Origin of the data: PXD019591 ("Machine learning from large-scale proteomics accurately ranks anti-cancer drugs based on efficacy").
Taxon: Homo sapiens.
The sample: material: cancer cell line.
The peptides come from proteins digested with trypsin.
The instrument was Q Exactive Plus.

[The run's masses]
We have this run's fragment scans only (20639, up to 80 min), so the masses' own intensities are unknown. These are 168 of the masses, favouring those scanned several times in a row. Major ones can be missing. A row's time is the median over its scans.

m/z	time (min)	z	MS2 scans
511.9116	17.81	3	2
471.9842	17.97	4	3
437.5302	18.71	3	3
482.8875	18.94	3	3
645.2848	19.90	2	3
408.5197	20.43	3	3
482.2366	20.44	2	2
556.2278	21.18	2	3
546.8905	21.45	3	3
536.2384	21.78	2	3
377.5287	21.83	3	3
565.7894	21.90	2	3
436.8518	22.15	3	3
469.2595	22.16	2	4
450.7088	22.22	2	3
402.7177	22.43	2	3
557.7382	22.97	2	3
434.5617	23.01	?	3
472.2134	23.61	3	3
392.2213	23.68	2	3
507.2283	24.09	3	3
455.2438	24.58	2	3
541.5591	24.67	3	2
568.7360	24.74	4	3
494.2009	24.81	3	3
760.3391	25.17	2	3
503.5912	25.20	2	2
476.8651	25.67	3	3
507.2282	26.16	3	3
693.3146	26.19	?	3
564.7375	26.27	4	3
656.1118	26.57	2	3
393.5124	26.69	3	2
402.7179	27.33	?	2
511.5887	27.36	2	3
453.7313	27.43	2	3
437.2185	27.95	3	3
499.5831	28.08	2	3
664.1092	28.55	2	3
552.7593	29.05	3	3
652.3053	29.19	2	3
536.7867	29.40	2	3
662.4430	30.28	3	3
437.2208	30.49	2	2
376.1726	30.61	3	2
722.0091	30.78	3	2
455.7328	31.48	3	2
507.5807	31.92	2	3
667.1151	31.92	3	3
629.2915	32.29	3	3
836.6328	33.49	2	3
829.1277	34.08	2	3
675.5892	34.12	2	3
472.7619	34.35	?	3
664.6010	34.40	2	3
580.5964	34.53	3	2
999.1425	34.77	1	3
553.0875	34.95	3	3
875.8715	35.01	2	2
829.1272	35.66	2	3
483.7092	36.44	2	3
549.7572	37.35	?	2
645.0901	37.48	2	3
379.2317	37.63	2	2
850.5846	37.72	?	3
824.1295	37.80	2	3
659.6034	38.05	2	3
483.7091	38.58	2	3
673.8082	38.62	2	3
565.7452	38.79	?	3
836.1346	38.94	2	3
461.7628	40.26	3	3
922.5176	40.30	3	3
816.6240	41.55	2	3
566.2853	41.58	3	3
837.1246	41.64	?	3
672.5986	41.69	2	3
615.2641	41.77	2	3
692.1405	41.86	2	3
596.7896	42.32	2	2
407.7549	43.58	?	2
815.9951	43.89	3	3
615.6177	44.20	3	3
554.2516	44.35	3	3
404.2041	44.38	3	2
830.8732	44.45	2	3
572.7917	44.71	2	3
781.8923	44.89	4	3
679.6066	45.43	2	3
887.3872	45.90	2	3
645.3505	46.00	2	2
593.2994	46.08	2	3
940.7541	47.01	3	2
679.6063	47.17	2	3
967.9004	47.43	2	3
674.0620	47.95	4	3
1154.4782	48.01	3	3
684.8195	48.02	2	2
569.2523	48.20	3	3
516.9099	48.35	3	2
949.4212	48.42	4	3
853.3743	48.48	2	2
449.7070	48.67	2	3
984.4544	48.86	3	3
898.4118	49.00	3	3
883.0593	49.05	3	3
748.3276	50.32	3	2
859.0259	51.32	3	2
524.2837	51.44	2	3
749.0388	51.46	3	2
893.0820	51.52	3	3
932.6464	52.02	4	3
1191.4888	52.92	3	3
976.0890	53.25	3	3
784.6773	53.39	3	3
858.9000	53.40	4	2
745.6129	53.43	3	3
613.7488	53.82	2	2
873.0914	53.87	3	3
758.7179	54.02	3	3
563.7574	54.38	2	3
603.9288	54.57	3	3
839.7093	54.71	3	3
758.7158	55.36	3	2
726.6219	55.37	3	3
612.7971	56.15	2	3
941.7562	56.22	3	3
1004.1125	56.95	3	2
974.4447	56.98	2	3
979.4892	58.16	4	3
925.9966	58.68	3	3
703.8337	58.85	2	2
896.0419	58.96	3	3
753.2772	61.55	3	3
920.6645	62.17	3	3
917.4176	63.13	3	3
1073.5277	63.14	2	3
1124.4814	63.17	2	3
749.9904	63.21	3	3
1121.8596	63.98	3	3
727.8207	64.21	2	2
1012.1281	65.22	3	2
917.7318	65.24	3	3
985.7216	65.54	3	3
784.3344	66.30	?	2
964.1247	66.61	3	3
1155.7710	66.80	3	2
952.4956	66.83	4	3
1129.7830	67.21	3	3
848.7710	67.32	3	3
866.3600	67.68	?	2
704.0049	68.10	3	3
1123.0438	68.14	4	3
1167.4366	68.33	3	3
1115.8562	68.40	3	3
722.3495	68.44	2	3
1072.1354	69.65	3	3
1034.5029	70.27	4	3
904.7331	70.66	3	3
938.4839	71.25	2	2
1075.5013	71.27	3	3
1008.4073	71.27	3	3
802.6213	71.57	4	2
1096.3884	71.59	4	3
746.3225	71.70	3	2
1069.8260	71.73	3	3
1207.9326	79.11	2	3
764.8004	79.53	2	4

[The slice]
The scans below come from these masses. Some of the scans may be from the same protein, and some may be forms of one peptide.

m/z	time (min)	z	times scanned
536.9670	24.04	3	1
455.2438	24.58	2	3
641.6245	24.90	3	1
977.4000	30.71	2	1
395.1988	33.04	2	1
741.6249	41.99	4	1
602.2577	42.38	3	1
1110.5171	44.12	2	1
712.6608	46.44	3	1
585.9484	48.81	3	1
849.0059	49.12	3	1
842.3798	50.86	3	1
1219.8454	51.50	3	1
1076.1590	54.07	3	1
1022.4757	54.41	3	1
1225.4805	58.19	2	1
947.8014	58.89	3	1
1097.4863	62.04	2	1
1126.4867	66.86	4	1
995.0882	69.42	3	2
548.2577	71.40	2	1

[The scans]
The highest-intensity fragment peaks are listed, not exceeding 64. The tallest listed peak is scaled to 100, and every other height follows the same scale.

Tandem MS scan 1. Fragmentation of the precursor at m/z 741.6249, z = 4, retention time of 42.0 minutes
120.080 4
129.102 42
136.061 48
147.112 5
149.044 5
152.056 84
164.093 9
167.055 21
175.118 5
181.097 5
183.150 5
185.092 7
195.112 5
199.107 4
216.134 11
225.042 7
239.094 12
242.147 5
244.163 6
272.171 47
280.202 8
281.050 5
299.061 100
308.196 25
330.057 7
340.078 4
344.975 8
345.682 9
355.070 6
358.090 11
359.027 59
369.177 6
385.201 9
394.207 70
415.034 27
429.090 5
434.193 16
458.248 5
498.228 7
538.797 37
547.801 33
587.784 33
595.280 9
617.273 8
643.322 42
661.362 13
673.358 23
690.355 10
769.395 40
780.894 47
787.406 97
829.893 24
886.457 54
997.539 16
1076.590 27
Assignment: VSKPSQLQAHTPASQQT[Phospho]PPLPPYASPR, probability 75% or VSKPSQLQAHTPAS[Phospho]QQTPPLPPYASPR, probability 10%
The fragments leave the site open.
Identified fragments, assuming the first:
- y1, 175.12
- y2, 272.17
- internal PPL, 308.20
- y6 2+, 345.68
- y7-H2O 2+, 385.20
- y7 2+, 394.21
- b10 2+, 538.80
- y10 2+, 547.80
- b13 2+, 673.36
- y6, 690.36
- y7-H2O, 769.40
- y7, 787.41
- b17-H3PO4 2+, 886.46
- y9, 997.54
- b10, 1076.59

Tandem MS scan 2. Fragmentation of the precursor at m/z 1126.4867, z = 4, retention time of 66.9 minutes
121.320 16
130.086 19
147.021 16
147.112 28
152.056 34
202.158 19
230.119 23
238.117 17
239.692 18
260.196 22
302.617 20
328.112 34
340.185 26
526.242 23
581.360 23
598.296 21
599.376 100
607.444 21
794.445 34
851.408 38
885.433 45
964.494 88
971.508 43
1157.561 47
Assignment: VPEPEALDLPDDLNLDS[Phospho]EDKNGGEDTDNEEGEEENPLEIK, probability 40% or VPEPEALDLPDDLNLDSEDKNGGEDT[Phospho]DNEEGEEENPLEIK, probability 20%
The fragments leave the site open.
Identified fragments, assuming the first:
- y1-NH3, 130.09
- y1, 147.11
- y2, 260.20
- internal PDD, 328.11
- internal PLE, 340.19
- y5-H2O, 581.36
- y5, 599.38
- b8, 851.41
- b9, 964.49
- y8, 971.51
- y10, 1157.56

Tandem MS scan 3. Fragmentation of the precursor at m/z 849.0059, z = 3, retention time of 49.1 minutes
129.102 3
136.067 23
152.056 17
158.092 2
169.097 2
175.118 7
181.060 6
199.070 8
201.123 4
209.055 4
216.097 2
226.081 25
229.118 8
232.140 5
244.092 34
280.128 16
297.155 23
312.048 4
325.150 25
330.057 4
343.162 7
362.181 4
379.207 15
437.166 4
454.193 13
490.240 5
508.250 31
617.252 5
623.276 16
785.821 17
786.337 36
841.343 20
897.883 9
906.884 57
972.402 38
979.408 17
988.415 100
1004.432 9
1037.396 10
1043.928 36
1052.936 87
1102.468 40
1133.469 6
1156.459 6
Assignment: ENVEYIEREES[Phospho]DGEYDEFGR, probability 99%
Identified fragments:
- y1-NH3, 158.09
- y1, 175.12
- internal VE-CO, 201.12
- a2, 216.10
- b2-H2O, 226.08
- internal VE, 229.12
- y2, 232.14
- b2, 244.09
- b3-H2O, 325.15
- b3, 343.16
- y3-NH3, 362.18
- y3, 379.21
- b4-H2O, 454.19
- y4-H2O, 490.24
- y4, 508.25
- b5-H2O, 617.25
- y5, 623.28
- y13-H3PO4 2+, 785.82
- y6, 786.34
- y15-H3PO4 2+, 906.88
- y8, 972.40
- y16-H3PO4 2+, 988.42
- y16 2+, 1037.40
- y17-H3PO4 2+, 1052.94
- y18-H3PO4 2+, 1102.47
- y10-H3PO4, 1156.46

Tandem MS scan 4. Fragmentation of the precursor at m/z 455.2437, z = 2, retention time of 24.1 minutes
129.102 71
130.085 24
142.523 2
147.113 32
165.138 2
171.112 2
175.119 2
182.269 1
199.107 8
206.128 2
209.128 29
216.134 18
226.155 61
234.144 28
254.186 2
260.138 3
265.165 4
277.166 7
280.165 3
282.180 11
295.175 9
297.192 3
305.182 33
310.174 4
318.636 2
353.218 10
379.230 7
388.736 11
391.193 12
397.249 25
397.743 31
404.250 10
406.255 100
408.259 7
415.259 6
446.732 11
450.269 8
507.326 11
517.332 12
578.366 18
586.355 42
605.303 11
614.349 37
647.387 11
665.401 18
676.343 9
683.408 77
Assignment: KPS[Phospho]LVASK, probability 99%
Identified fragments:
- y1-H2O, 129.10
- y1-NH3, 130.09
- y1, 147.11
- internal VA, 171.11
- b2-NH3, 209.13
- y2-H2O, 216.13
- b2, 226.16
- y2, 234.14
- b3-H3PO4, 295.18
- y3, 305.18
- y7 2+, 391.19
- y4, 404.25
- precursor-H3PO4 2+, 406.26
- b4-H3PO4, 408.26
- precursor-NH3 2+, 446.73
- b5-H3PO4, 507.33
- y5, 517.33
- b6-H3PO4, 578.37
- y6-H3PO4, 586.36
- b5, 605.30
- b7-H3PO4, 665.40
- b6, 676.34
- y7-H3PO4, 683.41

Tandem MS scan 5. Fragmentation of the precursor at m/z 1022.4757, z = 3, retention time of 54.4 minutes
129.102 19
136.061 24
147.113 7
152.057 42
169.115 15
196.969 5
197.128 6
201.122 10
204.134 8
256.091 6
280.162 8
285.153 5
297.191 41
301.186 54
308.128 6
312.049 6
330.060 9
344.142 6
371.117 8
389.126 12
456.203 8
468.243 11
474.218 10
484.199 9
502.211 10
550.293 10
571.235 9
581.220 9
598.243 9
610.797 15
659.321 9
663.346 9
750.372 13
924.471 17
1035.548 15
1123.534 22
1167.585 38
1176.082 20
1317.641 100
Assignment: GTDDLNPVTSTPAKPSS[Phospho]PPPEFSFNTPGK, probability 45% or GTDDLNPVTST[Phospho]PAKPSSPPPEFSFNTPGK, probability 20% or GTDDLNPVTSTPAKPS[Phospho]SPPPEFSFNTPGK, probability 10% or GTDDLNPVTS[Phospho]TPAKPSSPPPEFSFNTPGK, probability 10%
The fragments leave the site open.
Identified fragments, assuming the first:
- y1-H2O, 129.10
- y1, 147.11
- internal PV, 197.13
- internal VT, 201.12
- y2, 204.13
- b3-H2O, 256.09
- internal PAK, 297.19
- y3, 301.19
- internal DDL, 344.14
- b4-H2O, 371.12
- b4, 389.13
- a5, 474.22
- b5-H2O, 484.20
- b5, 502.21
- b6-H2O, 598.24
- y11 2+, 610.80
- y12 2+, 659.32
- y6, 663.35
- y7, 750.37
- y10, 1123.53
- y12, 1317.64

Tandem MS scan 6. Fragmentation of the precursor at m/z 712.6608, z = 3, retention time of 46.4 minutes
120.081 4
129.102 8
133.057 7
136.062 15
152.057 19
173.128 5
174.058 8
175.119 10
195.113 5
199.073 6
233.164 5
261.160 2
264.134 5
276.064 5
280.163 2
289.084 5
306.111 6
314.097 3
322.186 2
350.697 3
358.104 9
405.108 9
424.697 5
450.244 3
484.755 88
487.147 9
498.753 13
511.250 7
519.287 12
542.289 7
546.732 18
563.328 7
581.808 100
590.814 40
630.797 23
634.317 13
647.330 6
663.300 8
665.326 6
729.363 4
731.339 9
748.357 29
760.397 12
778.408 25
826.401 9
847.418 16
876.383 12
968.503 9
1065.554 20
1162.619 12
Assignment: TPKDS[Phospho]PGIPPS[Phospho]AGAHQLFR, probability 50% or T[Phospho]PKDSPGIPPS[Phospho]AGAHQLFR, probability 50%
The fragments leave the site open.
Identified fragments, assuming the first:
- immonium F, 120.08
- y1, 175.12
- internal PP, 195.11
- internal LF-CO, 233.16
- internal LF, 261.16
- y2, 322.19
- y5 2+, 350.70
- y8 2+, 450.24
- y9-H3PO4 2+, 484.76
- b5-H3PO4, 511.25
- y4, 563.33
- y11-H3PO4 2+, 581.81
- y11 2+, 630.80
- b7-H3PO4, 665.33
- b8-H3PO4, 778.41
- b8, 876.38
- y9-H3PO4, 968.50
- y10-H3PO4, 1065.55

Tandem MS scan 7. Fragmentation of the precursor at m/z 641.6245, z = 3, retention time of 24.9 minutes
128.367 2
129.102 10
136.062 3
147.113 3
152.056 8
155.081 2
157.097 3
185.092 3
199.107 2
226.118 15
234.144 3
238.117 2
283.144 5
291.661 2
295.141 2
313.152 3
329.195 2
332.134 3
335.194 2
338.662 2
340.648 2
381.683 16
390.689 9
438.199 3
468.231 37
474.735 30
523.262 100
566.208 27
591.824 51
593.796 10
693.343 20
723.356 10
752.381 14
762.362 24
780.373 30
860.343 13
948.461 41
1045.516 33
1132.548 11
Assignment: S[Phospho]RQNPQSPPQDSSVTSK, probability 99%
Identified fragments:
- y1-H2O, 129.10
- y1, 147.11
- internal SP-CO, 157.10
- internal SP, 185.09
- internal PQ, 226.12
- y2, 234.14
- b5-H3PO4 2+, 283.14
- internal PQS-H2O, 295.14
- internal PQS, 313.15
- b5 2+, 332.13
- y3, 335.19
- b7-H3PO4 2+, 390.69
- internal PPQD, 438.20
- b4-H3PO4, 468.23
- y9 2+, 474.74
- y10 2+, 523.26
- b4, 566.21
- b6-H3PO4, 693.34
- y7, 723.36
- b7-H3PO4, 780.37
- b7-H2O, 860.34
- y9, 948.46
- y10, 1045.52
- y11, 1132.55

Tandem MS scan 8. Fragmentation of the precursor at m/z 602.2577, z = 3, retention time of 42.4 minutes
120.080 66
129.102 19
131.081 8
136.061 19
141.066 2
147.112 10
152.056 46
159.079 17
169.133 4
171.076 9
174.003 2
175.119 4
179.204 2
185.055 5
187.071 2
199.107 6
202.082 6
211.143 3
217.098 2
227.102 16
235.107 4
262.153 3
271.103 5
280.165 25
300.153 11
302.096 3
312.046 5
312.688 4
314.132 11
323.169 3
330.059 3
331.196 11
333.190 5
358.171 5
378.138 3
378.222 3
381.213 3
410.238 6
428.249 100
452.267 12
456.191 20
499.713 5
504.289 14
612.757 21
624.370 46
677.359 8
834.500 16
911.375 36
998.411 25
Assignment: TGFSTSPESPY[Phospho]THWK, probability 90%
Identified fragments:
- immonium F, 120.08
- y1-H2O, 129.10
- a2, 131.08
- b2-H2O, 141.07
- y1, 147.11
- b2, 159.08
- internal SPE, 314.13
- y2, 333.19
- y6 2+, 456.19
- y7 2+, 499.71
- y9 2+, 612.76
- y6, 911.38
- y7, 998.41

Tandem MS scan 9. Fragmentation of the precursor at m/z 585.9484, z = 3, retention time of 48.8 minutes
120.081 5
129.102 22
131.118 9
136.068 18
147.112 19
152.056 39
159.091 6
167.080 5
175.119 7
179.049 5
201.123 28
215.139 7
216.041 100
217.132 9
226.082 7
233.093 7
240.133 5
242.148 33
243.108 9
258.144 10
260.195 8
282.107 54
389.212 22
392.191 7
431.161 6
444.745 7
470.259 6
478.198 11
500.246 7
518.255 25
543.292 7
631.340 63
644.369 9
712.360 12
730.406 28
Assignment: LQLDNQY[Phospho]AVLENQK, probability 99%
Identified fragments:
- y1-H2O, 129.10
- y1, 147.11
- immonium Y(ph), 216.04
- b2, 242.15
- y2-NH3, 258.14
- y3, 389.21
- b4, 470.26
- y4-H2O, 500.25
- y4, 518.26
- y5, 631.34
- b6, 712.36
- y6, 730.41

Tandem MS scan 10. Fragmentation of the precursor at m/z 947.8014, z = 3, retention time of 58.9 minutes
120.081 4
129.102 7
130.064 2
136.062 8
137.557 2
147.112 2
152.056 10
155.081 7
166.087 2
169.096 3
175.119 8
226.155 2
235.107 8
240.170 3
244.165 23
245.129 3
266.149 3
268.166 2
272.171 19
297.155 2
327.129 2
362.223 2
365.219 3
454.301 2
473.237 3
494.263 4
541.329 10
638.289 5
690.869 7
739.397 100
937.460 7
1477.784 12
Assignment: DAAS[Phospho]STKVDAAPGIPPAVESIQDSPLPK, probability 45% or DAASS[Phospho]TKVDAAPGIPPAVESIQDSPLPK, probability 25% or DAASST[Phospho]KVDAAPGIPPAVESIQDSPLPK, probability 15%
The fragments leave the site open.
Identified fragments, assuming the first:
- y1-H2O, 129.10
- y1, 147.11
- internal PG, 155.08
- internal AP, 169.10
- y2-H2O, 226.16
- y2, 244.17
- internal PPA, 266.15
- internal PGI, 268.17
- internal AAPG, 297.16
- b4-H3PO4, 327.13
- internal PGIP, 365.22
- y4, 454.30
- y5, 541.33
- y13 2+, 690.87
- y14 2+, 739.40
- y14, 1477.78

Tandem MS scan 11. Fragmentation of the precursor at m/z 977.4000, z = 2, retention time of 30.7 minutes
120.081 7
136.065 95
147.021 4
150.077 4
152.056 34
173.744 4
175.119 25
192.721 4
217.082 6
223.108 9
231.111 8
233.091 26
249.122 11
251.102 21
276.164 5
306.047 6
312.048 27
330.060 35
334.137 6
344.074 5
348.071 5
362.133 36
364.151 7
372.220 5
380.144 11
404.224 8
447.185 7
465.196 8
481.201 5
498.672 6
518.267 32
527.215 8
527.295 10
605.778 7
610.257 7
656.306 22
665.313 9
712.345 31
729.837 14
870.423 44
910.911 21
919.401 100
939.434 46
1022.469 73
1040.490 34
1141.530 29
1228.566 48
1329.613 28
Assignment: YSEFTSTTS[Phospho]GTGHNQTR, probability 90% or YSEFTSTTSGT[Phospho]GHNQTR, probability 5%
The fragments leave the site open.
Identified fragments, assuming the first:
- immonium F, 120.08
- y1, 175.12
- internal SE, 217.08
- a2, 223.11
- internal FT-H2O, 231.11
- b2-H2O, 233.09
- internal FT, 249.12
- b2, 251.10
- y2, 276.16
- b3-H2O, 362.13
- internal SEF, 364.15
- b3, 380.14
- y3, 404.22
- internal SEFT, 465.20
- y4, 518.27
- b4, 527.22
- b5-H2O, 610.26
- y13-H3PO4 2+, 665.31
- y6, 712.35
- y8, 870.42
- y9-H3PO4, 939.43
- y10-H3PO4, 1040.49
- y11-H3PO4, 1141.53
- y12-H3PO4, 1228.57
- y13-H3PO4, 1329.61

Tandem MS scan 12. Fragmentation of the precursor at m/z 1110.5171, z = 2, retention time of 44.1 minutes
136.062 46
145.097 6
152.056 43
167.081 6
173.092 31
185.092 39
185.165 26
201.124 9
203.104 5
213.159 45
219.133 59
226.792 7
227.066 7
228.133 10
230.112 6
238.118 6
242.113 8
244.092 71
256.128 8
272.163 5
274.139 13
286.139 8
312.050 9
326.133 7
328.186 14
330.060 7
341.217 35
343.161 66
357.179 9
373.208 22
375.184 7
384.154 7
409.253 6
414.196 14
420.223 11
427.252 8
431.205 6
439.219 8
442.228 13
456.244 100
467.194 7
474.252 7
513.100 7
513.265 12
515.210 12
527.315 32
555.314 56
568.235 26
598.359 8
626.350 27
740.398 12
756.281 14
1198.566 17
Assignment: LVQDVANNTNEEAGDGTTTATV, probability 90%
Identified fragments:
- internal TA-CO, 145.10
- internal TA, 173.09
- internal TT-H2O, 185.09
- a2, 185.17
- y2-H2O, 201.12
- internal TT, 203.10
- b2, 213.16
- y2, 219.13
- internal VQ, 228.13
- internal QD, 244.09
- internal TTA-H2O, 256.13
- y3-H2O, 272.16
- internal TTA, 274.14
- internal DVA, 286.14
- b3, 341.22
- internal VQD, 343.16
- y4-H2O, 373.21
- internal TTTA, 375.18
- internal QDVA, 414.20
- b4-NH3, 439.22
- internal VQDV, 442.23
- b4, 456.24
- y5-H2O, 474.25
- a5, 527.32
- b5, 555.31
- a6, 598.36
- b6, 626.35
- b7, 740.40
- b11, 1198.57

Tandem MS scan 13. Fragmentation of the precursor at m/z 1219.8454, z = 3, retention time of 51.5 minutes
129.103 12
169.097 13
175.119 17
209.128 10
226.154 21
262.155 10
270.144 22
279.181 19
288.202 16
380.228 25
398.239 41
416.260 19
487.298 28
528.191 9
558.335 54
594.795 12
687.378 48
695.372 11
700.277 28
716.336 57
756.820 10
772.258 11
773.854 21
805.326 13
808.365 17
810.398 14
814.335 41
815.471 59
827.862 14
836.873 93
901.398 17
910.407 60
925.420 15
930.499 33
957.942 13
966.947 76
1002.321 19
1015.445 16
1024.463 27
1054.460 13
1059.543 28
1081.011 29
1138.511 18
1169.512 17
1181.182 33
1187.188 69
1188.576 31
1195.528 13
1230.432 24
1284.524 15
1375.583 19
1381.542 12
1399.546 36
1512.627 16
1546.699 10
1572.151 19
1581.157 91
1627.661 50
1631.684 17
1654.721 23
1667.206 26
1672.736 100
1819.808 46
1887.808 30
Assignment: KPATPAEDDEDDDIDLFGS[Phospho]DNEEEDKEAAQLR, probability 99%
Identified fragments:
- internal PA, 169.10
- y1, 175.12
- b2-NH3, 209.13
- b2, 226.15
- internal PAT, 270.14
- b3-H2O, 279.18
- y2, 288.20
- b4-H2O, 380.23
- b4, 398.24
- y3, 416.26
- y4, 487.30
- internal PAEDD, 528.19
- y5, 558.34
- y10 2+, 594.80
- y6, 687.38
- b7, 695.37
- b13 2+, 700.28
- y12 2+, 716.34
- b14 2+, 756.82
- y13 2+, 773.85
- b15-H2O 2+, 805.33
- y14-H3PO4 2+, 808.37
- b8, 810.40
- b15 2+, 814.34
- y7, 815.47
- y15-H3PO4 2+, 836.87
- y16-H3PO4 2+, 910.41
- b9, 925.42
- y8, 930.50
- y17-H3PO4 2+, 966.95
- y18-H3PO4 2+, 1024.46
- b10, 1054.46
- y9, 1059.54
- y19-H3PO4 2+, 1081.01
- y20-H3PO4 2+, 1138.51
- precursor-H3PO4 3+, 1187.19
- y10, 1188.58
- b12, 1284.52
- y24-H3PO4 2+, 1375.58
- b13-H2O, 1381.54
- b13, 1399.55
- b14, 1512.63
- y13, 1546.70
- b15, 1627.66
- y15-H3PO4, 1672.74
- y16-H3PO4, 1819.81
- b17, 1887.81

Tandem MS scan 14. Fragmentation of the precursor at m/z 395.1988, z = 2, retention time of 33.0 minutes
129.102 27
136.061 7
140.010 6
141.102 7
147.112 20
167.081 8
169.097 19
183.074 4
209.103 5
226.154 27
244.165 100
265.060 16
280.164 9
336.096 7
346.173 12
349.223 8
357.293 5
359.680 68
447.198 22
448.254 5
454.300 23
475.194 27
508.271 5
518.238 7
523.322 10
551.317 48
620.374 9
Assignment: APS[Phospho]PLPK, probability 99%
Identified fragments:
- y1-H2O, 129.10
- a2, 141.10
- y1, 147.11
- b2, 169.10
- y2-H2O, 226.15
- y2, 244.17
- internal PS[Phospho], 265.06
- b3, 336.10
- y6 2+, 359.68
- b5-H3PO4, 448.25
- y4, 454.30
- internal PS[Phospho]PL, 475.19
- y5-H3PO4, 523.32
- y6-H3PO4, 620.37

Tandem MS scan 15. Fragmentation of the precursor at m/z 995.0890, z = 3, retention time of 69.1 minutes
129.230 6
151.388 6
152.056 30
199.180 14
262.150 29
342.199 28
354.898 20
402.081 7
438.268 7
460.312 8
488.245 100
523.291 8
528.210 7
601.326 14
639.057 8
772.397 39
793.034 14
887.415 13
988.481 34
Assignment: LLDLSDSTSVAS[Phospho]FPS[Phospho]ADETDGNLPESR, probability 10% or LLDLSDS[Phospho]TSVAS[Phospho]FPSADETDGNLPESR, probability 10% or LLDLSDSTS[Phospho]VAS[Phospho]FPSADETDGNLPESR, probability 10% or LLDLSDS[Phospho]TSVASFPS[Phospho]ADETDGNLPESR, probability 10%
The fragments leave the site open.
Identified fragments, assuming the first:
- a2, 199.18
- y2, 262.15
- b3, 342.20
- y4, 488.25
- y5, 601.33
- y7, 772.40
- y8, 887.42
- y9, 988.48

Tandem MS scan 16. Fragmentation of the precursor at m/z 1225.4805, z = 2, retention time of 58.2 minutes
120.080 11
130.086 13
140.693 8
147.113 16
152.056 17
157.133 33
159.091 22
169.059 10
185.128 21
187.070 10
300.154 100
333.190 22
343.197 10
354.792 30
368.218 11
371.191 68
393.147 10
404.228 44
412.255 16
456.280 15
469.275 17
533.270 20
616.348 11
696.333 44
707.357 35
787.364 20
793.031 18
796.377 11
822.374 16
Assignment: ALDALNT[Phospho]DDENDEEEYEAWK, probability 90%
Identified fragments:
- y1-NH3, 130.09
- y1, 147.11
- a2, 157.13
- immonium W, 159.09
- b2, 185.13
- internal DA, 187.07
- b3, 300.15
- y2, 333.19
- a4, 343.20
- b4, 371.19
- y3, 404.23
- y4, 533.27
- y5, 696.33
- b8-H3PO4, 796.38

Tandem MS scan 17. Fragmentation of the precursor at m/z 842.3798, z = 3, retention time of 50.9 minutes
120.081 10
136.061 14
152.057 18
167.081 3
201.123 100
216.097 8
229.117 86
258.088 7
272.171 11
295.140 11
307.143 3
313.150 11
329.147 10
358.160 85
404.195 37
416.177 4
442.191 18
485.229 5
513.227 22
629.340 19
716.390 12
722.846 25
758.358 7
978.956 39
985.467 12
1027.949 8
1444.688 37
Assignment: DLELPSQEAPSFQGTES[Phospho]PKPC[Carbamidomethyl]K, probability 75% or DLELPSQEAPSFQGT[Phospho]ESPKPC[Carbamidomethyl]K, probability 10%
The fragments leave the site open.
Identified fragments, assuming the first:
- immonium F, 120.08
- a2, 201.12
- internal SQ, 216.10
- b2, 229.12
- internal PC[Carbamidomethyl], 258.09
- internal PSQ-H2O, 295.14
- y2, 307.14
- internal PSQ, 313.15
- internal QEA, 329.15
- b3, 358.16
- y3, 404.20
- internal SQEA, 416.18
- internal PSQE, 442.19
- internal PSQEA, 513.23
- y5, 629.34
- y13-H3PO4 2+, 722.85
- y14-H3PO4 2+, 758.36
- y18-H3PO4 2+, 978.96
- y9-H3PO4, 985.47
- y18 2+, 1027.95
- y13-H3PO4, 1444.69

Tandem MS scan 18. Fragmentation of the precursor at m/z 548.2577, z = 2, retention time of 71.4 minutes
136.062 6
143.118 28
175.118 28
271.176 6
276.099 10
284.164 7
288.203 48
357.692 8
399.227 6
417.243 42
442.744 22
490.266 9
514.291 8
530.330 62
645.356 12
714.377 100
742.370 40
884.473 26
Assignment: [Acetyl]-AGLS[Phospho]DLELR, probability 99%
Identified fragments:
- y1, 175.12
- y2-NH3, 271.18
- b3, 284.16
- y2, 288.20
- y6-H3PO4 2+, 357.69
- y3, 417.24
- y8-H3PO4 2+, 442.74
- y4, 530.33
- y5, 645.36
- y6-H3PO4, 714.38
- y8-H3PO4, 884.47

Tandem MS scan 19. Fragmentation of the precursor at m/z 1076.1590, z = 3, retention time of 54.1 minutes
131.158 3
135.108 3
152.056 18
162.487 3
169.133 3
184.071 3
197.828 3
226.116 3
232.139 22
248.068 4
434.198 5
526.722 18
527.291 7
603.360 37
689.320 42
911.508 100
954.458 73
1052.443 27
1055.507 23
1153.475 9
Assignment: FSVIRPQT[Phospho]PPPQTPSSC[Carbamidomethyl]LTPVS[Phospho]PGTSDGR, probability 60% or FSVIRPQTPPPQT[Phospho]PSSC[Carbamidomethyl]LTPVS[Phospho]PGTSDGR, probability 15% or FS[Phospho]VIRPQTPPPQTPSSC[Carbamidomethyl]LTPVS[Phospho]PGTSDGR, probability 5%
The fragments leave the site open.
Identified fragments, assuming the first:
- internal PQ, 226.12
- y2, 232.14
- internal SC[Carbamidomethyl], 248.07
- y4, 434.20
- y10 2+, 526.72
- b5, 603.36
- y7, 689.32
- b8-H3PO4, 911.51
- y10-H3PO4, 954.46
- y10, 1052.44
- y11-H3PO4, 1055.51
- y11, 1153.48

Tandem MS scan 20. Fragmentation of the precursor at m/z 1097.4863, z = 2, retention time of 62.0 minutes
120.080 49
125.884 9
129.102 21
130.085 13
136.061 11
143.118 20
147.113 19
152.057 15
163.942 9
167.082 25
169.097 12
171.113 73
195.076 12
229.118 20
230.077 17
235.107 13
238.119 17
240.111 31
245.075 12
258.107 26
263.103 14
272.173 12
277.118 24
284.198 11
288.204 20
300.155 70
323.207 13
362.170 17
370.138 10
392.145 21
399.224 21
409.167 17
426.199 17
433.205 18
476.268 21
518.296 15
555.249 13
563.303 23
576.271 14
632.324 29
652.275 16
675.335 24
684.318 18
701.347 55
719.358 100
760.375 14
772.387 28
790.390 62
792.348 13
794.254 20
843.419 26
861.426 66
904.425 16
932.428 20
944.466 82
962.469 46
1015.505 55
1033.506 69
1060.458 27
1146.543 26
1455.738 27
Assignment: VALDFEQEMATAASS[Phospho]SSLEK, probability 85% or VALDFEQEMATAAS[Phospho]SSSLEK, probability 10% or VALDFEQEMATAASSS[Phospho]SLEK, probability 5%
The fragments leave the site open.
Identified fragments, assuming the first:
- immonium F, 120.08
- y1-H2O, 129.10
- y1-NH3, 130.09
- a2, 143.12
- y1, 147.11
- b2, 171.11
- internal LD, 229.12
- internal DF-CO, 235.11
- internal EQ, 258.11
- internal DF, 263.10
- internal FE, 277.12
- b3, 284.20
- internal ALD, 300.16
- internal DFE, 392.15
- b4, 399.22
- y4, 476.27
- y5, 563.30
- y6-H3PO4, 632.32
- b6, 675.34
- y7-H3PO4, 719.36
- y8-H3PO4, 790.39
- y9-H3PO4, 861.43
- b8, 932.43
- y10-H3PO4, 962.47
- y11-H3PO4, 1033.51
- y10, 1060.46

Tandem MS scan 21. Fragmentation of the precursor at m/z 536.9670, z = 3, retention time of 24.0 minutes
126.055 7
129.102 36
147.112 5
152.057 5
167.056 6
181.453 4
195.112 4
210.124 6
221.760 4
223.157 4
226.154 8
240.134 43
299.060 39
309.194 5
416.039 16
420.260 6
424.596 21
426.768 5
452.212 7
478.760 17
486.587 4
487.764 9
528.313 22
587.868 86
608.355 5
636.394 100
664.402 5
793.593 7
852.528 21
Assignment: [Acetyl]-S[Phospho]KPPPKPVKPGQVK, probability 90%
Identified fragments:
- y1-H2O, 129.10
- y1, 147.11
- internal PP, 195.11
- internal KP, 226.15
- b2-H3PO4, 240.13
- internal KPPP, 420.26
- y12 3+, 424.60
- y8 2+, 426.77
- y5, 528.31
- y11 2+, 587.87
- y12 2+, 636.39
- y8, 852.53

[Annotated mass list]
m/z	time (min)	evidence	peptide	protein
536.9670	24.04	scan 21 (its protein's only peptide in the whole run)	[Acetyl]-S[Phospho]KPPPKPVKPGQVK	OSTF1 (rests on one peptide)
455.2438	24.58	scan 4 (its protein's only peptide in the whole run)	KPS[Phospho]LVASK	ARPP19 (rests on one peptide)
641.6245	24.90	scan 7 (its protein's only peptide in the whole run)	S[Phospho]RQNPQSPPQDSSVTSK	HDAC6 (rests on one peptide)
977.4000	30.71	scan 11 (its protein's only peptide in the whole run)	YSEFTSTTS[Phospho]GTGHNQTR (site uncertain)	ADGRE5 (rests on one peptide)
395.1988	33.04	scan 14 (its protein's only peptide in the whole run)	APS[Phospho]PLPK	UBAC1 (rests on one peptide)
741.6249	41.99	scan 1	VSKPSQLQAHTPASQQT[Phospho]PPLPPYASPR (site uncertain)	SIN3A
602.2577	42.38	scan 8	TGFSTSPESPY[Phospho]THWK	PRMT1 (or a close relative)
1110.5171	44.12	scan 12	LVQDVANNTNEEAGDGTTTATV	HSPD1
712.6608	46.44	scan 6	TPKDS[Phospho]PGIPPS[Phospho]AGAHQLFR (site uncertain)	RPS6KA1
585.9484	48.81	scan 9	LQLDNQY[Phospho]AVLENQK	CDV3
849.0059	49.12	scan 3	ENVEYIEREES[Phospho]DGEYDEFGR	ZRANB2 (or a close relative)
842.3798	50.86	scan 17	DLELPSQEAPSFQGTES[Phospho]PKPC[Carbamidomethyl]K (site uncertain)	RHBDF2
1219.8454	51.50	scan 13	KPATPAEDDEDDDIDLFGS[Phospho]DNEEEDKEAAQLR	EEF1D
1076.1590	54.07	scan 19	FSVIRPQT[Phospho]PPPQTPSSC[Carbamidomethyl]LTPVS[Phospho]PGTSDGR (uncertain)	SLX4, if the peptide is right
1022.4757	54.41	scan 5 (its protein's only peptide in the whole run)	GTDDLNPVTSTPAKPSS[Phospho]PPPEFSFNTPGK (site uncertain)	SLC30A6 (rests on one peptide)
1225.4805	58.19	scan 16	ALDALNT[Phospho]DDENDEEEYEAWK	MFAP1
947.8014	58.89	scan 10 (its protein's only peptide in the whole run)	DAAS[Phospho]STKVDAAPGIPPAVESIQDSPLPK (site uncertain)	TBCC (rests on one peptide)
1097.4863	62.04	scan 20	VALDFEQEMATAASS[Phospho]SSLEK (site uncertain)	ACTG1 (or a close relative)
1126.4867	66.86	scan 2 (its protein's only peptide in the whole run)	VPEPEALDLPDDLNLDS[Phospho]EDKNGGEDTDNEEGEEENPLEIK (only a guess)	MDN1, if the peptide is right (rests on one peptide)
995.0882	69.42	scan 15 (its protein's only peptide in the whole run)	LLDLSDSTSVAS[Phospho]FPS[Phospho]ADETDGNLPESR (only a guess)	ROCK1, if the peptide is right (rests on one peptide)
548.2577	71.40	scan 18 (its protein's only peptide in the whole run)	[Acetyl]-AGLS[Phospho]DLELR	LEMD2 (rests on one peptide)